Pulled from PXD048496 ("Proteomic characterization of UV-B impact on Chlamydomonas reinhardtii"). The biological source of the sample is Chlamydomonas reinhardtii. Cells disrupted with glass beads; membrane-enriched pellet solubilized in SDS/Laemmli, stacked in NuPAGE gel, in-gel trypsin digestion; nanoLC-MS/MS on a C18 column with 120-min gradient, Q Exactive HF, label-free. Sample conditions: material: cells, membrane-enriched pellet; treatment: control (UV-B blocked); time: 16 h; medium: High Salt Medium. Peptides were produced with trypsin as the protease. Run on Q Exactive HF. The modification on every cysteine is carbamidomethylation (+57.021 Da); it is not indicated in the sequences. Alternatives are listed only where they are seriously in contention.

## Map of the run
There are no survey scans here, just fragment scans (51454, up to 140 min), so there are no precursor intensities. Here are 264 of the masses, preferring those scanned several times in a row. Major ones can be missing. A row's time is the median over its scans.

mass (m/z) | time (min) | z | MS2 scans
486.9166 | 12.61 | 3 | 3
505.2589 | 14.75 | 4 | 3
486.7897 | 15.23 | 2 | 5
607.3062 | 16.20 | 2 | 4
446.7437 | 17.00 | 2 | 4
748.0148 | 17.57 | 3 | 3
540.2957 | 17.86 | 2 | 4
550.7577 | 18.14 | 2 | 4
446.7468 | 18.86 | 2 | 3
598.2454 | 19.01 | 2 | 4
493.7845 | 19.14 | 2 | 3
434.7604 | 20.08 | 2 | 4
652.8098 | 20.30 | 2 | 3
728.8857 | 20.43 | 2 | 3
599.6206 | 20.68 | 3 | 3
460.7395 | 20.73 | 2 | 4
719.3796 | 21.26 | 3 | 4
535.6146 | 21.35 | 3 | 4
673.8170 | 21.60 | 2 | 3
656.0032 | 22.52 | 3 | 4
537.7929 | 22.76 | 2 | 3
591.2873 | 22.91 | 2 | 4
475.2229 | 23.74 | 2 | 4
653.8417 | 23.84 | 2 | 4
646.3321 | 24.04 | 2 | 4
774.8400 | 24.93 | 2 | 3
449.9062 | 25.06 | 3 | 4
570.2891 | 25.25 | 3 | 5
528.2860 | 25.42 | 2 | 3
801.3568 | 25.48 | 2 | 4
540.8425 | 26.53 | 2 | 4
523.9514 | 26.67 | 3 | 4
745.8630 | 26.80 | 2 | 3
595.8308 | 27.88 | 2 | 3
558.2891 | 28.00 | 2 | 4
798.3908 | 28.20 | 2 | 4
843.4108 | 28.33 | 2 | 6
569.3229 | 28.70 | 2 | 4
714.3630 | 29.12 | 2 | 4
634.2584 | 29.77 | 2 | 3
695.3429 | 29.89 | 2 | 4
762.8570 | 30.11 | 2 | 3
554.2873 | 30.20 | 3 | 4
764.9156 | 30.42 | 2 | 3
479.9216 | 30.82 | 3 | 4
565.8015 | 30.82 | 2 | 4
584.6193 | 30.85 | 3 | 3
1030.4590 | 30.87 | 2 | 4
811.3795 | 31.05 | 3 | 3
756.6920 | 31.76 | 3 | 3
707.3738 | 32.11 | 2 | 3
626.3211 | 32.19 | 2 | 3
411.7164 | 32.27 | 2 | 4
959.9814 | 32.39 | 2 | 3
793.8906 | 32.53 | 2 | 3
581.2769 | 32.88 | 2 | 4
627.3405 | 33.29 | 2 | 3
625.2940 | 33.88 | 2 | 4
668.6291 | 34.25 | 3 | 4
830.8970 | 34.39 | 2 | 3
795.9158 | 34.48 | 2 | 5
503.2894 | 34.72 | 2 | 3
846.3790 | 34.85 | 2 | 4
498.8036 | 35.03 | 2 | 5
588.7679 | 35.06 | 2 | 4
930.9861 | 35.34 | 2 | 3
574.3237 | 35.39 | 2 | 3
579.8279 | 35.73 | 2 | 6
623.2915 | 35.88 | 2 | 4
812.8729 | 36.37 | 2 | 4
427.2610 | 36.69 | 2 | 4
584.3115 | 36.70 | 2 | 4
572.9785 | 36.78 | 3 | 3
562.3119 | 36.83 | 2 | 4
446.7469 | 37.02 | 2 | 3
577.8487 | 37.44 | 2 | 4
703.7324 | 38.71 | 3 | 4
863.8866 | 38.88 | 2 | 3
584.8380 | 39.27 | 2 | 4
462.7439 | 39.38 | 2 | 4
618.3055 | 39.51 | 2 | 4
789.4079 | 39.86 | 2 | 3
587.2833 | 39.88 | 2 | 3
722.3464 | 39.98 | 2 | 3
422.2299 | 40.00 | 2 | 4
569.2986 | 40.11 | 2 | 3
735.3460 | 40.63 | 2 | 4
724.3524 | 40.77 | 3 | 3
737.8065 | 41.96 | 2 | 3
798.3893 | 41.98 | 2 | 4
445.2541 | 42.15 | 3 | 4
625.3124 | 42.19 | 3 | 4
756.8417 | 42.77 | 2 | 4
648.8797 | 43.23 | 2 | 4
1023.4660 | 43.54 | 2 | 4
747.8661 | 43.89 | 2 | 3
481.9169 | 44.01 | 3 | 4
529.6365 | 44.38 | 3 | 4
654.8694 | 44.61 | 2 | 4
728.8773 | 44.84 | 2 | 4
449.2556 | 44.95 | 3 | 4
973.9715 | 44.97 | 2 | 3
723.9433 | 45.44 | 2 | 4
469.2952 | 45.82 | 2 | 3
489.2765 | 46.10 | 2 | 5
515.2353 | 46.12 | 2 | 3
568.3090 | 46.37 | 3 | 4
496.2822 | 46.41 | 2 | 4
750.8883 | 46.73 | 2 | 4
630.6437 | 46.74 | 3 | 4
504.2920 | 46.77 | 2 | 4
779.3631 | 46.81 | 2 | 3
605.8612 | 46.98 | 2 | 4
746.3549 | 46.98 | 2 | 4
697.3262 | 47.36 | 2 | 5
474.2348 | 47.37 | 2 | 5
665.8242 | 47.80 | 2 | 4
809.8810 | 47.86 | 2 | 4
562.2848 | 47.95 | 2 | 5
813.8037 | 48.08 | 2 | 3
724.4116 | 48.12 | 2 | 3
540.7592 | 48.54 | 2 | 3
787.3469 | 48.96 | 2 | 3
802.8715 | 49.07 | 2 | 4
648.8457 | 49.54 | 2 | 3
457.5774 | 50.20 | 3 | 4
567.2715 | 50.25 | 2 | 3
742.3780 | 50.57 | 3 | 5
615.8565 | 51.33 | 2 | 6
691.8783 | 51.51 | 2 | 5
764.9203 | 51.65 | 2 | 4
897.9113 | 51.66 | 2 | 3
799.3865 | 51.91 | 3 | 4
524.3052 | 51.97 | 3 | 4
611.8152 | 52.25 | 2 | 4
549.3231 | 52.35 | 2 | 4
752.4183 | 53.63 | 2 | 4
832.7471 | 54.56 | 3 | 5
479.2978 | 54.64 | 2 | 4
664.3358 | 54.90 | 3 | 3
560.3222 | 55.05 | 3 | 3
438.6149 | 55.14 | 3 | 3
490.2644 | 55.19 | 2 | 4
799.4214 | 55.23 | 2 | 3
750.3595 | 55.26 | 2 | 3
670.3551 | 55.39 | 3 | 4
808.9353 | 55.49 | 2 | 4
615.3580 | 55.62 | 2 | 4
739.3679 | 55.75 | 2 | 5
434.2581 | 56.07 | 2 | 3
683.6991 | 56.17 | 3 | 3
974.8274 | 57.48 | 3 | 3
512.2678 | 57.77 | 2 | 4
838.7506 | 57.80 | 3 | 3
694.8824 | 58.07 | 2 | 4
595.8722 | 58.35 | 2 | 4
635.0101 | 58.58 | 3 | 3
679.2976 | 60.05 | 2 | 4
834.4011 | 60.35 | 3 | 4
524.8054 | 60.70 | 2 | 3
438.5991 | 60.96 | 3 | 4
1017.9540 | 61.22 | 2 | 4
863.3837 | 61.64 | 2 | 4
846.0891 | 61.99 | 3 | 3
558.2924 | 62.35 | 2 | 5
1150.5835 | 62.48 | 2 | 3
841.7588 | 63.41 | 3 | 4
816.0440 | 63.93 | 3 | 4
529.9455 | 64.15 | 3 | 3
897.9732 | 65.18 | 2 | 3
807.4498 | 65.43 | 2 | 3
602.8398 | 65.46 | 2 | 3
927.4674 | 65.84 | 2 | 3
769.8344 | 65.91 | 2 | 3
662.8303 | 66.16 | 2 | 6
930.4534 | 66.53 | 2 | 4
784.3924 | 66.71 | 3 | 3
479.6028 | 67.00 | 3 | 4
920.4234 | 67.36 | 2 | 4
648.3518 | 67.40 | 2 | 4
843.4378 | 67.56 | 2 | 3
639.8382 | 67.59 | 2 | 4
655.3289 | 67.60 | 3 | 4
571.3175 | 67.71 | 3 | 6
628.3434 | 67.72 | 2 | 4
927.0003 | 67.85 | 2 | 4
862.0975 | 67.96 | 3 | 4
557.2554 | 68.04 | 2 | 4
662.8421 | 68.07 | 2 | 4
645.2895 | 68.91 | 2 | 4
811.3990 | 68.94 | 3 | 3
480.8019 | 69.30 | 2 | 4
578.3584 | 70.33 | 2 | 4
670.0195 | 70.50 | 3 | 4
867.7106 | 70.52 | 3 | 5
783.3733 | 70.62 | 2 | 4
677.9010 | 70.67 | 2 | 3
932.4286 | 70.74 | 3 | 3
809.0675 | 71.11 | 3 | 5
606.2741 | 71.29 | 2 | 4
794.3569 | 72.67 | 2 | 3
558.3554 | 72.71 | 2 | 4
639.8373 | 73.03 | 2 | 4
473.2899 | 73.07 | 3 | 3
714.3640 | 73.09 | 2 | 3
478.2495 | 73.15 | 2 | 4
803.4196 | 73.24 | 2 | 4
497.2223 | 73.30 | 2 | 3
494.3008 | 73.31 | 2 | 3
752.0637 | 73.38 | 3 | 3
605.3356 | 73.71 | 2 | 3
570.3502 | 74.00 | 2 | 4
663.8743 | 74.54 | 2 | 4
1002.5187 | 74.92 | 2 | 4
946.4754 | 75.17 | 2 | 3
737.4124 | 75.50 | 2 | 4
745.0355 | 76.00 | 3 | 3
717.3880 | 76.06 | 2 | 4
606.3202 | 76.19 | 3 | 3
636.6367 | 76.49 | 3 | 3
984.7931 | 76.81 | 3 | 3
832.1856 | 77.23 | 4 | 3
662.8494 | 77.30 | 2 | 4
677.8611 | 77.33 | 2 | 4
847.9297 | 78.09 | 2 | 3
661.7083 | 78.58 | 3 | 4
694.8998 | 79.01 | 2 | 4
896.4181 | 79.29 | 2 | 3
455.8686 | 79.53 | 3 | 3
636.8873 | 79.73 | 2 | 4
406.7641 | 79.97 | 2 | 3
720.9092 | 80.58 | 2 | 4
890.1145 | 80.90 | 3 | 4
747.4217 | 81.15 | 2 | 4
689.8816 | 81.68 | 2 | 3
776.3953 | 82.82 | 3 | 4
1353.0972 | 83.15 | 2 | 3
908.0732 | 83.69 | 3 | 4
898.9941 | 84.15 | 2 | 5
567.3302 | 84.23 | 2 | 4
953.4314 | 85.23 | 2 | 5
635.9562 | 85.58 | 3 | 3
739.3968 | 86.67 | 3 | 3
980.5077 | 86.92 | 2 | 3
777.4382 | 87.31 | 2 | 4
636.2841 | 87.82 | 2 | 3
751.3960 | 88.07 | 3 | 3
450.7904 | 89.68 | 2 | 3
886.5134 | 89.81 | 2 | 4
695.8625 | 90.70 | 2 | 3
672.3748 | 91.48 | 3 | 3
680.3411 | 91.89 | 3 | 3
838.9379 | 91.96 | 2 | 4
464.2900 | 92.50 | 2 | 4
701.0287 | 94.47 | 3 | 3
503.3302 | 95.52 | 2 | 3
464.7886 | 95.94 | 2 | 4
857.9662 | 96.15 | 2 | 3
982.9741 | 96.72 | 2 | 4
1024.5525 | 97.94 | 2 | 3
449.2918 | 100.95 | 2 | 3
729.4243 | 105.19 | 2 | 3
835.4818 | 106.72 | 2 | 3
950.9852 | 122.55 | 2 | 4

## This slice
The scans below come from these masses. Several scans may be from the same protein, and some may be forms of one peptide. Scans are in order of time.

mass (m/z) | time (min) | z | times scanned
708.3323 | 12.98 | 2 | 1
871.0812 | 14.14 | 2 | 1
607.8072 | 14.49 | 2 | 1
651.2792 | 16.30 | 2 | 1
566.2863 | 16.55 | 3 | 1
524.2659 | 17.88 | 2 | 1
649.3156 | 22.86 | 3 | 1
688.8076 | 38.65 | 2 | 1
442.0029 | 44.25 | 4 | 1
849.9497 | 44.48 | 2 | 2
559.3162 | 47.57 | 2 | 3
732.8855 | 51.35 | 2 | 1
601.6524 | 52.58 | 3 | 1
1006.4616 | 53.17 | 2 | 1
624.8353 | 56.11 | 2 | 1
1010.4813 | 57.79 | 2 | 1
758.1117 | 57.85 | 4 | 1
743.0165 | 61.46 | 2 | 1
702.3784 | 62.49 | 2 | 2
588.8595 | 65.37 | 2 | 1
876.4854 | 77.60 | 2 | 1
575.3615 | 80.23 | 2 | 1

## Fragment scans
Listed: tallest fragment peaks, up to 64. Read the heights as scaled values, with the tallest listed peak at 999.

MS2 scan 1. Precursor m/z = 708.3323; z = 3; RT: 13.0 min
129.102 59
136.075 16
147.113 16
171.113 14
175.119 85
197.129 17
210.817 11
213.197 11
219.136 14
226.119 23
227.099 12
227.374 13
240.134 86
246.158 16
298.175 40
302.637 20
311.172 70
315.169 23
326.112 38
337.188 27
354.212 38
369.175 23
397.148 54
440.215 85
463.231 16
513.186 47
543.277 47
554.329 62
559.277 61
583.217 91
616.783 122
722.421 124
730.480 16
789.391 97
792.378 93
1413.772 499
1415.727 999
Fragment ions: nothing assigned
Top candidate: unknown

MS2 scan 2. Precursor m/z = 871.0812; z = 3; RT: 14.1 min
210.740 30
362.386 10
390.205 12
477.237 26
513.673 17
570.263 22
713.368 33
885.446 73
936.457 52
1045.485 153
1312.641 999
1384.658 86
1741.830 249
Fragment ions: y13 (1312.641), y10 (1045.485), y9 (885.446), y7 (713.368), y5 (477.237), y4 (390.205)
Top candidate: LGGGSGGGAAASGADAAAPAVCTAHVSSGAR
P(correct): 60%
Close rivals: another sequence or form - 40%

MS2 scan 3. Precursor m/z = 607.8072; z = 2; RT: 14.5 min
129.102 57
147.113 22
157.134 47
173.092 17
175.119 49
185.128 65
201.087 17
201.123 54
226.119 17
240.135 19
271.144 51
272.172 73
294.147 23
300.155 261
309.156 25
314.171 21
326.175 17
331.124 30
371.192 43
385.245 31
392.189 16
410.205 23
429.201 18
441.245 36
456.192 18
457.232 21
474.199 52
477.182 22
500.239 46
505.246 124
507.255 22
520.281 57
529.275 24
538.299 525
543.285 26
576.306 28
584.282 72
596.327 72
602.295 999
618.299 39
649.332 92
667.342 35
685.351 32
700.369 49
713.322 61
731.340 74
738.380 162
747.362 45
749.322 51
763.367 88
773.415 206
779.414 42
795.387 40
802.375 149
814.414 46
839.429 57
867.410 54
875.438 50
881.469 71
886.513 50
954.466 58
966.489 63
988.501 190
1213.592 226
Fragment ions: y5 (602.295), y5-64 (538.299), b3 (300.155), y7-64 (738.380), y7 (802.375), y4 (505.246), y6 (731.340), b2 (185.128), y9-64 (966.489), y6-18 (713.322), y1-18 (129.102), a2 (157.134), int ADIA (371.192), y4-64 (441.245), y6-64 (667.342), int PPN (309.156), y2 (294.147), y1 (147.113), int IAE (314.171), int DIAE (429.201), int PPNM(ox) (456.192)
Top candidate: LADIAEPPNM(ox)K
P(correct): 99%
Close rivals: -

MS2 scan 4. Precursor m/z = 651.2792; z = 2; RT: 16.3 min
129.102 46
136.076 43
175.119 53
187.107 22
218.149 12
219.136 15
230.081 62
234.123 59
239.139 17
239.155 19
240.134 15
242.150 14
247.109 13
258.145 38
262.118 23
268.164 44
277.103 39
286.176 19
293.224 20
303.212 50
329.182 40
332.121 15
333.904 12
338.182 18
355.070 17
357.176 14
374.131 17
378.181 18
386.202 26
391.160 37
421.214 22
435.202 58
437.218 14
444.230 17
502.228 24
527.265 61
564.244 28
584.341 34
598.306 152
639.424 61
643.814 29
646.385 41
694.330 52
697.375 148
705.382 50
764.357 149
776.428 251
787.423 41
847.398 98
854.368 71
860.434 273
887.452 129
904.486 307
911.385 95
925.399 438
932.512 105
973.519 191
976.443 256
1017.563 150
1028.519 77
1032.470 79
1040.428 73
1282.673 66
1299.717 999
Fragment ions: y9-64 (976.443), y7 (764.357), y8-64 (847.398), y8 (911.385), y9 (1040.428), a2 (234.123), y4 (435.202), y1-18 (129.102), b3 (391.160), y5 (564.244), b2 (262.118), y3 (378.181), b3-17 (374.131), y2 (218.149)
Top candidate: NFEM(ox)LSEGCAK
P(correct): 90%
Close rivals: -
Probably mixed in: SVAALYVAHSAGR/2 at m/z 651.35, with y1 (175.119), b2 (187.107), b3 (258.145), b4 (329.182), y5 (527.265), y6 (598.306), y7 (697.375), y8 (860.434), y9 (973.519)

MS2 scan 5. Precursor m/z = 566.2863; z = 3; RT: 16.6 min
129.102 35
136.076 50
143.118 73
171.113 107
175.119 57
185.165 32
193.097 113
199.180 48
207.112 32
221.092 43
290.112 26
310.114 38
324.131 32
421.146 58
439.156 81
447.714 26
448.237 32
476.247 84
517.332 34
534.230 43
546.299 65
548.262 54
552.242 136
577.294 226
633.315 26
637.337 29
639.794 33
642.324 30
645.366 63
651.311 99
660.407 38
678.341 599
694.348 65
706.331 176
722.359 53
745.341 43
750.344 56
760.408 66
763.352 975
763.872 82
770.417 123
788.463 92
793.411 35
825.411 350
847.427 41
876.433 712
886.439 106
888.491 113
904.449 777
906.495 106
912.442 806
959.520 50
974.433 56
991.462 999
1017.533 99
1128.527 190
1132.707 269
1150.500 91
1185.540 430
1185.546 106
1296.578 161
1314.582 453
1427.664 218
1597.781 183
Fragment ions: y9 (991.462), y7 (763.352), y8 (876.433), y12 (1314.582), y11 (1185.540), y13 (1427.664), y10 (1128.527), y15 (1597.781), y6 (706.331), y12-18 (1296.578), b2 (171.113), y14^2 (763.872), int EGHD (439.156), a2 (143.118), y1 (175.119), y9-17 (974.433), y4 (548.262), y7-18 (745.341), int GHD (310.114), int EGH (324.131)
Top candidate: VAVIEGHDIGGTCVNR
P(correct): 99%
Close rivals: -
Probably mixed in: GYSFTTTAER/2 at m/z 566.77, with b2 (221.092), y4 (476.247), y5 (577.294), y6 (678.341), y7 (825.411), y8 (912.442)

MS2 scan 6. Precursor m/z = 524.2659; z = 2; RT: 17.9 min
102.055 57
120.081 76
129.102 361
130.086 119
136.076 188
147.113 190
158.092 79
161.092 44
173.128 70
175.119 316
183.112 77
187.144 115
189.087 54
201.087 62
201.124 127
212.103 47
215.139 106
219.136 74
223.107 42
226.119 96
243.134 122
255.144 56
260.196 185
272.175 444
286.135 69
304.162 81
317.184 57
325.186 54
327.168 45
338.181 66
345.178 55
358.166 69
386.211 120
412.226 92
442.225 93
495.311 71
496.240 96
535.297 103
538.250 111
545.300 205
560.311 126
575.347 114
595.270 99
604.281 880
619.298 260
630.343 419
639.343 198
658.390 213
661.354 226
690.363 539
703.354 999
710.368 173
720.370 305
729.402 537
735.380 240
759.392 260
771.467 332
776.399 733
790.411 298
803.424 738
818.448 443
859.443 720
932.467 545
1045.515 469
Fragment ions: y6 (703.354), y5 (604.281), y8 (859.443), y1 (175.119), y2 (304.162), y1-17 (158.092), a4 (317.184), imm. E (102.055), b4 (345.178), b2 (189.087), b4-18 (327.168), a2 (161.092)
Top candidate: TSGVVGGWER
P(correct): 99%
Close rivals: -

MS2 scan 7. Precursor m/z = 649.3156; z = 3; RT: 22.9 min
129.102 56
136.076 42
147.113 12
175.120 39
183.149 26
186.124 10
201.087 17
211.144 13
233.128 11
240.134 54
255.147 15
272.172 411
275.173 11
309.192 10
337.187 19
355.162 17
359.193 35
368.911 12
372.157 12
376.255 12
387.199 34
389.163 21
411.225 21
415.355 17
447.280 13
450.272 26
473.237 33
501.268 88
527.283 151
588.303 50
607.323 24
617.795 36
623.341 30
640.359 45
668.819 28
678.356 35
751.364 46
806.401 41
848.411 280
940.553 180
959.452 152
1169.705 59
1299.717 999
Fragment ions: y2 (272.172), y8 (959.452), b2 (240.134), y1 (175.120), y10^2 (617.795), y3 (387.199), int PIFD (473.237), b4 (450.272), b3 (337.187), y2-17 (255.147), a3 (309.192)
Top candidate: (pyro)-QKPIFDM(ox)KDESQIDPR
P(correct): 99%
Close rivals: -

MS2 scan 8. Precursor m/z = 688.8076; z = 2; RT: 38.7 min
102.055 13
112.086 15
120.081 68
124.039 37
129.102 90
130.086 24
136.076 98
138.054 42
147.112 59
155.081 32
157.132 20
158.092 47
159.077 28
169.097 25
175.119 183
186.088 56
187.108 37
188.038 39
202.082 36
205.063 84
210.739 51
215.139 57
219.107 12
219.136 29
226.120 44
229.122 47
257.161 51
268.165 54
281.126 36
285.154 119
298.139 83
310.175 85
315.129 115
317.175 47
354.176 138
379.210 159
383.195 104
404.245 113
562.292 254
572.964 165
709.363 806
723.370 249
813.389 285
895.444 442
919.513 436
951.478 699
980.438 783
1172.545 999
Fragment ions: y9 (1172.545), y6 (709.363), y7 (895.444), y5 (562.292), y1 (175.119), imm. Y (136.076), b2 (205.063), imm. F (120.081), y1-17 (158.092), imm. R-17 (112.086)
Top candidate: GM(ox)YNWFAQSTR
P(correct): 99%
Close rivals: -

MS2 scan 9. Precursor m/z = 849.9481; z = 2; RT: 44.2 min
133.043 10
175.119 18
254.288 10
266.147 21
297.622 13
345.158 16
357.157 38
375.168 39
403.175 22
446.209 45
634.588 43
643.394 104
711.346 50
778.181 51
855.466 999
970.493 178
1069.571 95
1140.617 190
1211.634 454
Fragment ions: y8 (855.466), y12 (1211.634), y9 (970.493), y6 (643.394), y10 (1069.571), int TCLA (446.209), b3 (375.168), b3-18 (357.157), y1 (175.119), int CLA (345.158), imm. C(cam) (133.043)
Top candidate: ITCLAAVDPDQVVAAR
P(correct): 99%
Close rivals: -

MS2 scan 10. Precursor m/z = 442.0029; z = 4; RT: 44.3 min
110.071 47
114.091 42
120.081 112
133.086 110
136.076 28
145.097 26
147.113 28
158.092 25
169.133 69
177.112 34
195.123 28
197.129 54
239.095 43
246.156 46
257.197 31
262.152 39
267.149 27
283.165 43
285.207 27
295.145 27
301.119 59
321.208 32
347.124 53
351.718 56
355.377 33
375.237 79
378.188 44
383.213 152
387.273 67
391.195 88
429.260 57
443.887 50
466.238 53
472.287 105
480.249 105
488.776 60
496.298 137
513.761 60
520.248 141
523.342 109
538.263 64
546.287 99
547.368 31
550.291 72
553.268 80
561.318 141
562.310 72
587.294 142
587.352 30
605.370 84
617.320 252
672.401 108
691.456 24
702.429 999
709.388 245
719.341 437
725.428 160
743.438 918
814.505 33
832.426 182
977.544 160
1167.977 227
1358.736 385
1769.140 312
Fragment ions: y6 (702.429), y12 (1358.736), int PGIDH (520.248), imm. F (120.081), y9^2 (546.287), y5 (605.370), y3 (387.273), y8^2 (488.776), y6^2 (351.718), imm. H (110.071), y1-17 (158.092)
Top candidate: LPVPPGIDHHPAFLVR
P(correct): 90%
Close rivals: -

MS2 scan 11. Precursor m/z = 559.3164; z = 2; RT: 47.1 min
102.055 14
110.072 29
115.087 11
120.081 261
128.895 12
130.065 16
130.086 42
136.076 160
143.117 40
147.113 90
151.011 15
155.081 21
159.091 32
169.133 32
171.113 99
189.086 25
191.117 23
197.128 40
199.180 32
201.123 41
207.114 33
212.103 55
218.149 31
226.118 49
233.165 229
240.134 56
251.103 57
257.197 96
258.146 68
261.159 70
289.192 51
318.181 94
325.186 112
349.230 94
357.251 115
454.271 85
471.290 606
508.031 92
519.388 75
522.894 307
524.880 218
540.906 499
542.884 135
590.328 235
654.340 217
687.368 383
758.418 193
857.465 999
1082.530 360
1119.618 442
Fragment ions: y8 (857.465), y4 (471.290), y6 (687.368), imm. F (120.081), a2 (233.165), int PNI (325.186), int LG (171.113), b3 (318.181), y1 (147.113), y4-17 (454.271), b2 (261.159), int GLS (258.146), int GLS-18 (240.134), int PN (212.103), y1-17 (130.086), int LS (201.123), int LG-28 (143.117), imm. E (102.055)
Top candidate: FLGLSEPNIK
P(correct): 99%
Close rivals: -

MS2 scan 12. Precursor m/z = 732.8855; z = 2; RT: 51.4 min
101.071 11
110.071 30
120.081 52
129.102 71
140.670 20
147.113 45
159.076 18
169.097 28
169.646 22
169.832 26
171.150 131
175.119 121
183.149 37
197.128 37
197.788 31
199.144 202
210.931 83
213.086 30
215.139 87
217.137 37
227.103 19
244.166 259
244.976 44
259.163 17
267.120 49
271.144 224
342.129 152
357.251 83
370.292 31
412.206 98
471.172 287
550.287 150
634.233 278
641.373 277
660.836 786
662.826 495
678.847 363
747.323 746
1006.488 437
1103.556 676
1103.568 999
Fragment ions: y9 (1103.556), y2 (244.166), b2 (199.144), a2 (171.150), y3 (357.251), y1-18 (129.102), y1 (147.113)
Top candidate: VVYPDEEYLLPK
P(correct): 70%
Close rivals: another sequence or form - 30%

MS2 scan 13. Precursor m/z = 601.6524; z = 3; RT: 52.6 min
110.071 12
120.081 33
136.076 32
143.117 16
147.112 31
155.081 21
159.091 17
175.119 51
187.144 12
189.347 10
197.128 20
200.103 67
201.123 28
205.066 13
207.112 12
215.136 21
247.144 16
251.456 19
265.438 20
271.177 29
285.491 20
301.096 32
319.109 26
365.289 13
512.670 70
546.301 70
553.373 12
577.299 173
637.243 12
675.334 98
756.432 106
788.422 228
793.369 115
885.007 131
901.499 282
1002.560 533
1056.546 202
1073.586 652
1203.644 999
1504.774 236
Fragment ions: y9 (1073.586), y8 (1002.560), y7 (901.499), y13 (1504.774), y6 (788.422), y5 (675.334), y4 (546.301), b3 (200.103), y1 (175.119)
Top candidate: AGAVGTCLATLLEKQDR
P(correct): 99%
Close rivals: -

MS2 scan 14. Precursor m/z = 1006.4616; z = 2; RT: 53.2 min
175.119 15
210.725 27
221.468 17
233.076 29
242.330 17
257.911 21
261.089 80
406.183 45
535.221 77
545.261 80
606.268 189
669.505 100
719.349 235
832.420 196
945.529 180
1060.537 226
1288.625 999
Fragment ions: y11 (1288.625), y6 (719.349), y9 (1060.537), y7 (832.420), y5 (606.268), y8 (945.529), b2 (261.089), y4 (535.221), y3 (406.183), y1 (175.119)
Top candidate: MEVSNYNNDILLAEACR
P(correct): 99%
Close rivals: -

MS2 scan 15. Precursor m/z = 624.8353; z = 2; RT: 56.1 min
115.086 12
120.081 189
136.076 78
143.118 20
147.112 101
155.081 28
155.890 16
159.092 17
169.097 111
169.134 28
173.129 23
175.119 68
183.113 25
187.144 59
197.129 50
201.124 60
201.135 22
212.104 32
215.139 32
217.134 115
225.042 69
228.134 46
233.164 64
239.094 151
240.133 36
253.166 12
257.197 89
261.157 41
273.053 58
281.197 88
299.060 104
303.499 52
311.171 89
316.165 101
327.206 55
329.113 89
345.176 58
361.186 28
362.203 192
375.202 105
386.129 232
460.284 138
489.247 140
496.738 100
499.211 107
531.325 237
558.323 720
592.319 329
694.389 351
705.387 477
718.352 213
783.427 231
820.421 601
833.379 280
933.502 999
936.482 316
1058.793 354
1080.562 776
Fragment ions: y8 (933.502), y9 (1080.562), y5 (558.323), y7 (820.421), y6 (705.387), y3 (362.203), imm. F (120.081), b2 (169.097), y1 (147.112), b3 (316.165), int PVN (311.171), int FI-28 (233.164), y3-17 (345.176), int PV (197.129), int FI (261.157), int PV-28 (169.134)
Top candidate: APFIDFPVNTK
P(correct): 99%
Close rivals: -

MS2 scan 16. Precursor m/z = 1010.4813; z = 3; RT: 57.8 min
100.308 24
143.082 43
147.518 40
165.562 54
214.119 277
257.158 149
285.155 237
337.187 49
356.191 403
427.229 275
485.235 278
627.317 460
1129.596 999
Fragment ions: b8 (627.317), b5 (356.191), b3 (214.119), b6 (427.229), b4 (285.155), a4 (257.158), b2 (143.082)
Top candidate: AAAAAAEAVNAAVEAAADEQQQQEETTDKK
P(correct): 60%
Close rivals: another sequence or form - 40%

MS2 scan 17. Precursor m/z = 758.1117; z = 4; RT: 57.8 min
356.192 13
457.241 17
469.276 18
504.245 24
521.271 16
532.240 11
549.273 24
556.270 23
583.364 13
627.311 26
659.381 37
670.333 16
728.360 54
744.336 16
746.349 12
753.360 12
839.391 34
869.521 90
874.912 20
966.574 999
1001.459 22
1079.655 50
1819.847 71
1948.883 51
Fragment ions: y16 (1819.847), y17 (1948.883), y14^2 (839.391), b8 (627.311), b7 (556.270), y15^2 (874.912), b5 (356.192), y12^2 (746.349)
Top candidate: AAAAAAEAVNAAVEAAADEQQQQEETTDKK
P(correct): 90%
Close rivals: -
Probably mixed in: FSSNLPPISLGGAVR/2 at m/z 757.92, with y7 (659.381), y9 (869.521), y10 (966.574), y11 (1079.655)

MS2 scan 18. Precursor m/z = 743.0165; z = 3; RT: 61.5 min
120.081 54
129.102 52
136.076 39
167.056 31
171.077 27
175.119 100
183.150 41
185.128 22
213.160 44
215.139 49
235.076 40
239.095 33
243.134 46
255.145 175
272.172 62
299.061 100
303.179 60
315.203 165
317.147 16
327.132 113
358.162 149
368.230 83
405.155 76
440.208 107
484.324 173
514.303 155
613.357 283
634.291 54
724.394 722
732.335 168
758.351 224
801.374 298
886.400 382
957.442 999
Fragment ions: y7 (957.442), y6 (886.400), y5 (758.351), b7 (732.335), int PND (327.132), y1 (175.119), y2 (303.179), y10-17^2 (634.291), int EL-28 (215.139), int EL (243.134), int LV (213.160), b2 (235.076), imm. Y (136.076), b2-64 (171.077)
Top candidate: M(ox)SPGTELPNDLVAQYYEQR
P(correct): 90%
Close rivals: -

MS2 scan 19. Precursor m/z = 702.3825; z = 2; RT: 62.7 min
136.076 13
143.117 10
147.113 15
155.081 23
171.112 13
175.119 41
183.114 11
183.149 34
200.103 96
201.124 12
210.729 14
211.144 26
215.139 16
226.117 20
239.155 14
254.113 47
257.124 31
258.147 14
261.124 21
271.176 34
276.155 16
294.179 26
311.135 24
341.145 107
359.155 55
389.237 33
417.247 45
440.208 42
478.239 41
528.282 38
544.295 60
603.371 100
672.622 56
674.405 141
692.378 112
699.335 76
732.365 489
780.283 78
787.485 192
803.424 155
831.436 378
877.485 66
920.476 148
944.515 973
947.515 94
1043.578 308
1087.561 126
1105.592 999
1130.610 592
Compared with scan 13, the neutral mass is about 399.18 Da lighter. Recurring here: scan 13's b3. Shifted by that mass: that scan's y4 to 147.113 (y1 here), y5 to 276.155 (y2 here), y6 to 389.237 (y3 here), y8 to 603.371 (y5 here), y9 to 674.405 (y6 here).
Fragment ions: y10 (1105.592), y7 (787.485), y6 (674.405), y5 (603.371), b3 (200.103), y8 (947.515), y10-18^2 (544.295), y3 (389.237), y2 (276.155), y1 (147.113), y2-18 (258.147)
Top candidate: AGAVGTCLATLLEK
P(correct): 99%
Close rivals: -

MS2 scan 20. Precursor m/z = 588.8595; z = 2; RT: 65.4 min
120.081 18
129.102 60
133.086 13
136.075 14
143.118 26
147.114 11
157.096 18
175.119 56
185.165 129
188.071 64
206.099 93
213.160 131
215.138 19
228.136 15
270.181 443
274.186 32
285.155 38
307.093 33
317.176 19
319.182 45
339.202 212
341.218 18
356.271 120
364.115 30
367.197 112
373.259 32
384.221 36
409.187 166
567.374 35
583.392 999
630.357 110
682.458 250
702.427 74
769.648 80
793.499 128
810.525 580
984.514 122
Fragment ions: y5 (583.392), y7 (810.525), y6 (682.458), a4 (339.202), int LV (213.160), int LV-28 (185.165), y7-17 (793.499), b4 (367.197), int VG-28 (129.102), y1 (175.119), int GVQ (285.155), int VGVQ (384.221), y2 (274.186), y3 (373.259), int VG (157.096), int VQ (228.136)
Top candidate: (pyro)-QVGVQVPLVVR
P(correct): 99%
Close rivals: -

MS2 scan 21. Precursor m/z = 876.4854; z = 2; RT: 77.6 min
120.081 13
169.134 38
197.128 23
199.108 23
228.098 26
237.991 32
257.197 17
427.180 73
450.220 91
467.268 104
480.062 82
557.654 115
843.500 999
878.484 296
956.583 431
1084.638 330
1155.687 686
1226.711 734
Fragment ions: y8 (843.500), y12 (1226.711), y11 (1155.687), y9 (956.583), y10 (1084.638), b4 (427.180), int PV-28 (169.134), int PV (197.128)
Top candidate: DVDPVAAQIGAVNTLIR
P(correct): 90%
Close rivals: -

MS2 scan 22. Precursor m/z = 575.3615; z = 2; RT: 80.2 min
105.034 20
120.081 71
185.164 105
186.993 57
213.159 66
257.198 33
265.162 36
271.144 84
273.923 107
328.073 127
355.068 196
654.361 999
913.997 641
Fragment ions: y5 (654.361), a2 (185.164), b2 (213.159)
Top candidate: VLALVPPWVR
P(correct): 60%
Close rivals: another sequence or form - 40%

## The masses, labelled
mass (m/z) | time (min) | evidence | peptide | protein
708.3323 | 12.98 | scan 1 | not assigned | -
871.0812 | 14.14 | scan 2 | LGGGSGGGAAASGADAAAPAVCTAHVSSGAR (uncertain) | Uncharacterized protein (A0A2K3DZ45), if the peptide is right
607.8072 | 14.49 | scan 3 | LADIAEPPNM(ox)K | Golgi apparatus protein 1 (A0A2K3D2H8)
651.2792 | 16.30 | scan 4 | NFEM(ox)LSEGCAK | Golgi apparatus protein 1 (A0A2K3D2H8)
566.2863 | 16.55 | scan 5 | VAVIEGHDIGGTCVNR | Dihydrolipoyl dehydrogenase (A0A2K3E5S1)
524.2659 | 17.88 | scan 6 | TSGVVGGWER | Uncharacterized protein (A0A2K3DZ45)
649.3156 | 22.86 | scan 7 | (pyro)-QKPIFDM(ox)KDESQIDPR | Succinate--CoA ligase [ADP-forming] subunit beta, mitochondrial (A8IQ05)
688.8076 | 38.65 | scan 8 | GM(ox)YNWFAQSTR | Adenosylcobinamide-GDP ribazoletransferase (A0A2K3E738)
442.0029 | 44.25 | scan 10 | LPVPPGIDHHPAFLVR | Adenosylcobinamide-GDP ribazoletransferase (A0A2K3E738)
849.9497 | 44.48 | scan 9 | ITCLAAVDPDQVVAAR | Uncharacterized protein (A0A2K3DZ45)
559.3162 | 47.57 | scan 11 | FLGLSEPNIK | NADH:flavin oxidoreductase/NADH oxidase N-terminal domain-containing protein (A8J6R7)
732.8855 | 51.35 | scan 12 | VVYPDEEYLLPK (uncertain) | Apple domain-containing protein (A0A2K3DER4), if the peptide is right
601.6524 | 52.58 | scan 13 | AGAVGTCLATLLEKQDR | Golgi apparatus protein 1 (A0A2K3D2H8)
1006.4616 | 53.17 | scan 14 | MEVSNYNNDILLAEACR | Golgi apparatus protein 1 (A0A2K3D2H8)
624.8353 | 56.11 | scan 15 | APFIDFPVNTK | Apple domain-containing protein (A0A2K3DER4)
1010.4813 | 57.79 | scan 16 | AAAAAAEAVNAAVEAAADEQQQQEETTDKK (uncertain) | Golgi apparatus protein 1 (A0A2K3D2H8), if the peptide is right
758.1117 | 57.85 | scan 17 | AAAAAAEAVNAAVEAAADEQQQQEETTDKK | Golgi apparatus protein 1 (A0A2K3D2H8)
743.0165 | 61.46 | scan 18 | M(ox)SPGTELPNDLVAQYYEQR | NADH:flavin oxidoreductase/NADH oxidase N-terminal domain-containing protein (A8J6R7)
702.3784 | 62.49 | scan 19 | AGAVGTCLATLLEK | Golgi apparatus protein 1 (A0A2K3D2H8)
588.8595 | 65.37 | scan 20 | (pyro)-QVGVQVPLVVR | Succinate--CoA ligase [ADP-forming] subunit beta, mitochondrial (A8IQ05)
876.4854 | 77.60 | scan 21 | DVDPVAAQIGAVNTLIR | Uncharacterized protein (A0A2K3DHZ1)
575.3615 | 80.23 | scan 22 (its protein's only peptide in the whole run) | VLALVPPWVR (uncertain) | Elongator complex protein 3 (A0A2K3DLH9), if the peptide is right (rests on one peptide)

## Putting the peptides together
- Scans 3, 4, 13, 14, 17 and 19: 6 peptides of Golgi apparatus protein 1 (CHLRE_12g512000v5, A0A2K3D2H8). These scans cover residues 88-117, 738-754, 899-909, 951-967 and 998-1008 of its 1094 residues. Scan 16 may belong here too.
- Scans 6 and 9: 2 peptides of Uncharacterized protein (CHLRE_03g205800v5, A0A2K3DZ45). These scans cover residues 238-247 and 318-333 of its 614 residues. Scan 2 may belong here too.
- Scans 7 and 20: 2 peptides of Succinate--CoA ligase [ADP-forming] subunit beta, mitochondrial (CHLRE_17g703700v5, A8IQ05). These scans cover residues 261-276 and 373-383 of its 421 residues.
- Scans 8 and 10: 2 peptides of Adenosylcobinamide-GDP ribazoletransferase (CHLRE_01g036950v5, A0A2K3E738). These scans cover residues 100-115 and 267-277 of its 389 residues.
- Scans 11 and 18: 2 peptides of NADH:flavin oxidoreductase/NADH oxidase N-terminal domain-containing protein (CHLRE_17g727300v5, A8J6R7). These scans cover residues 35-53 and 284-293 of its 391 residues.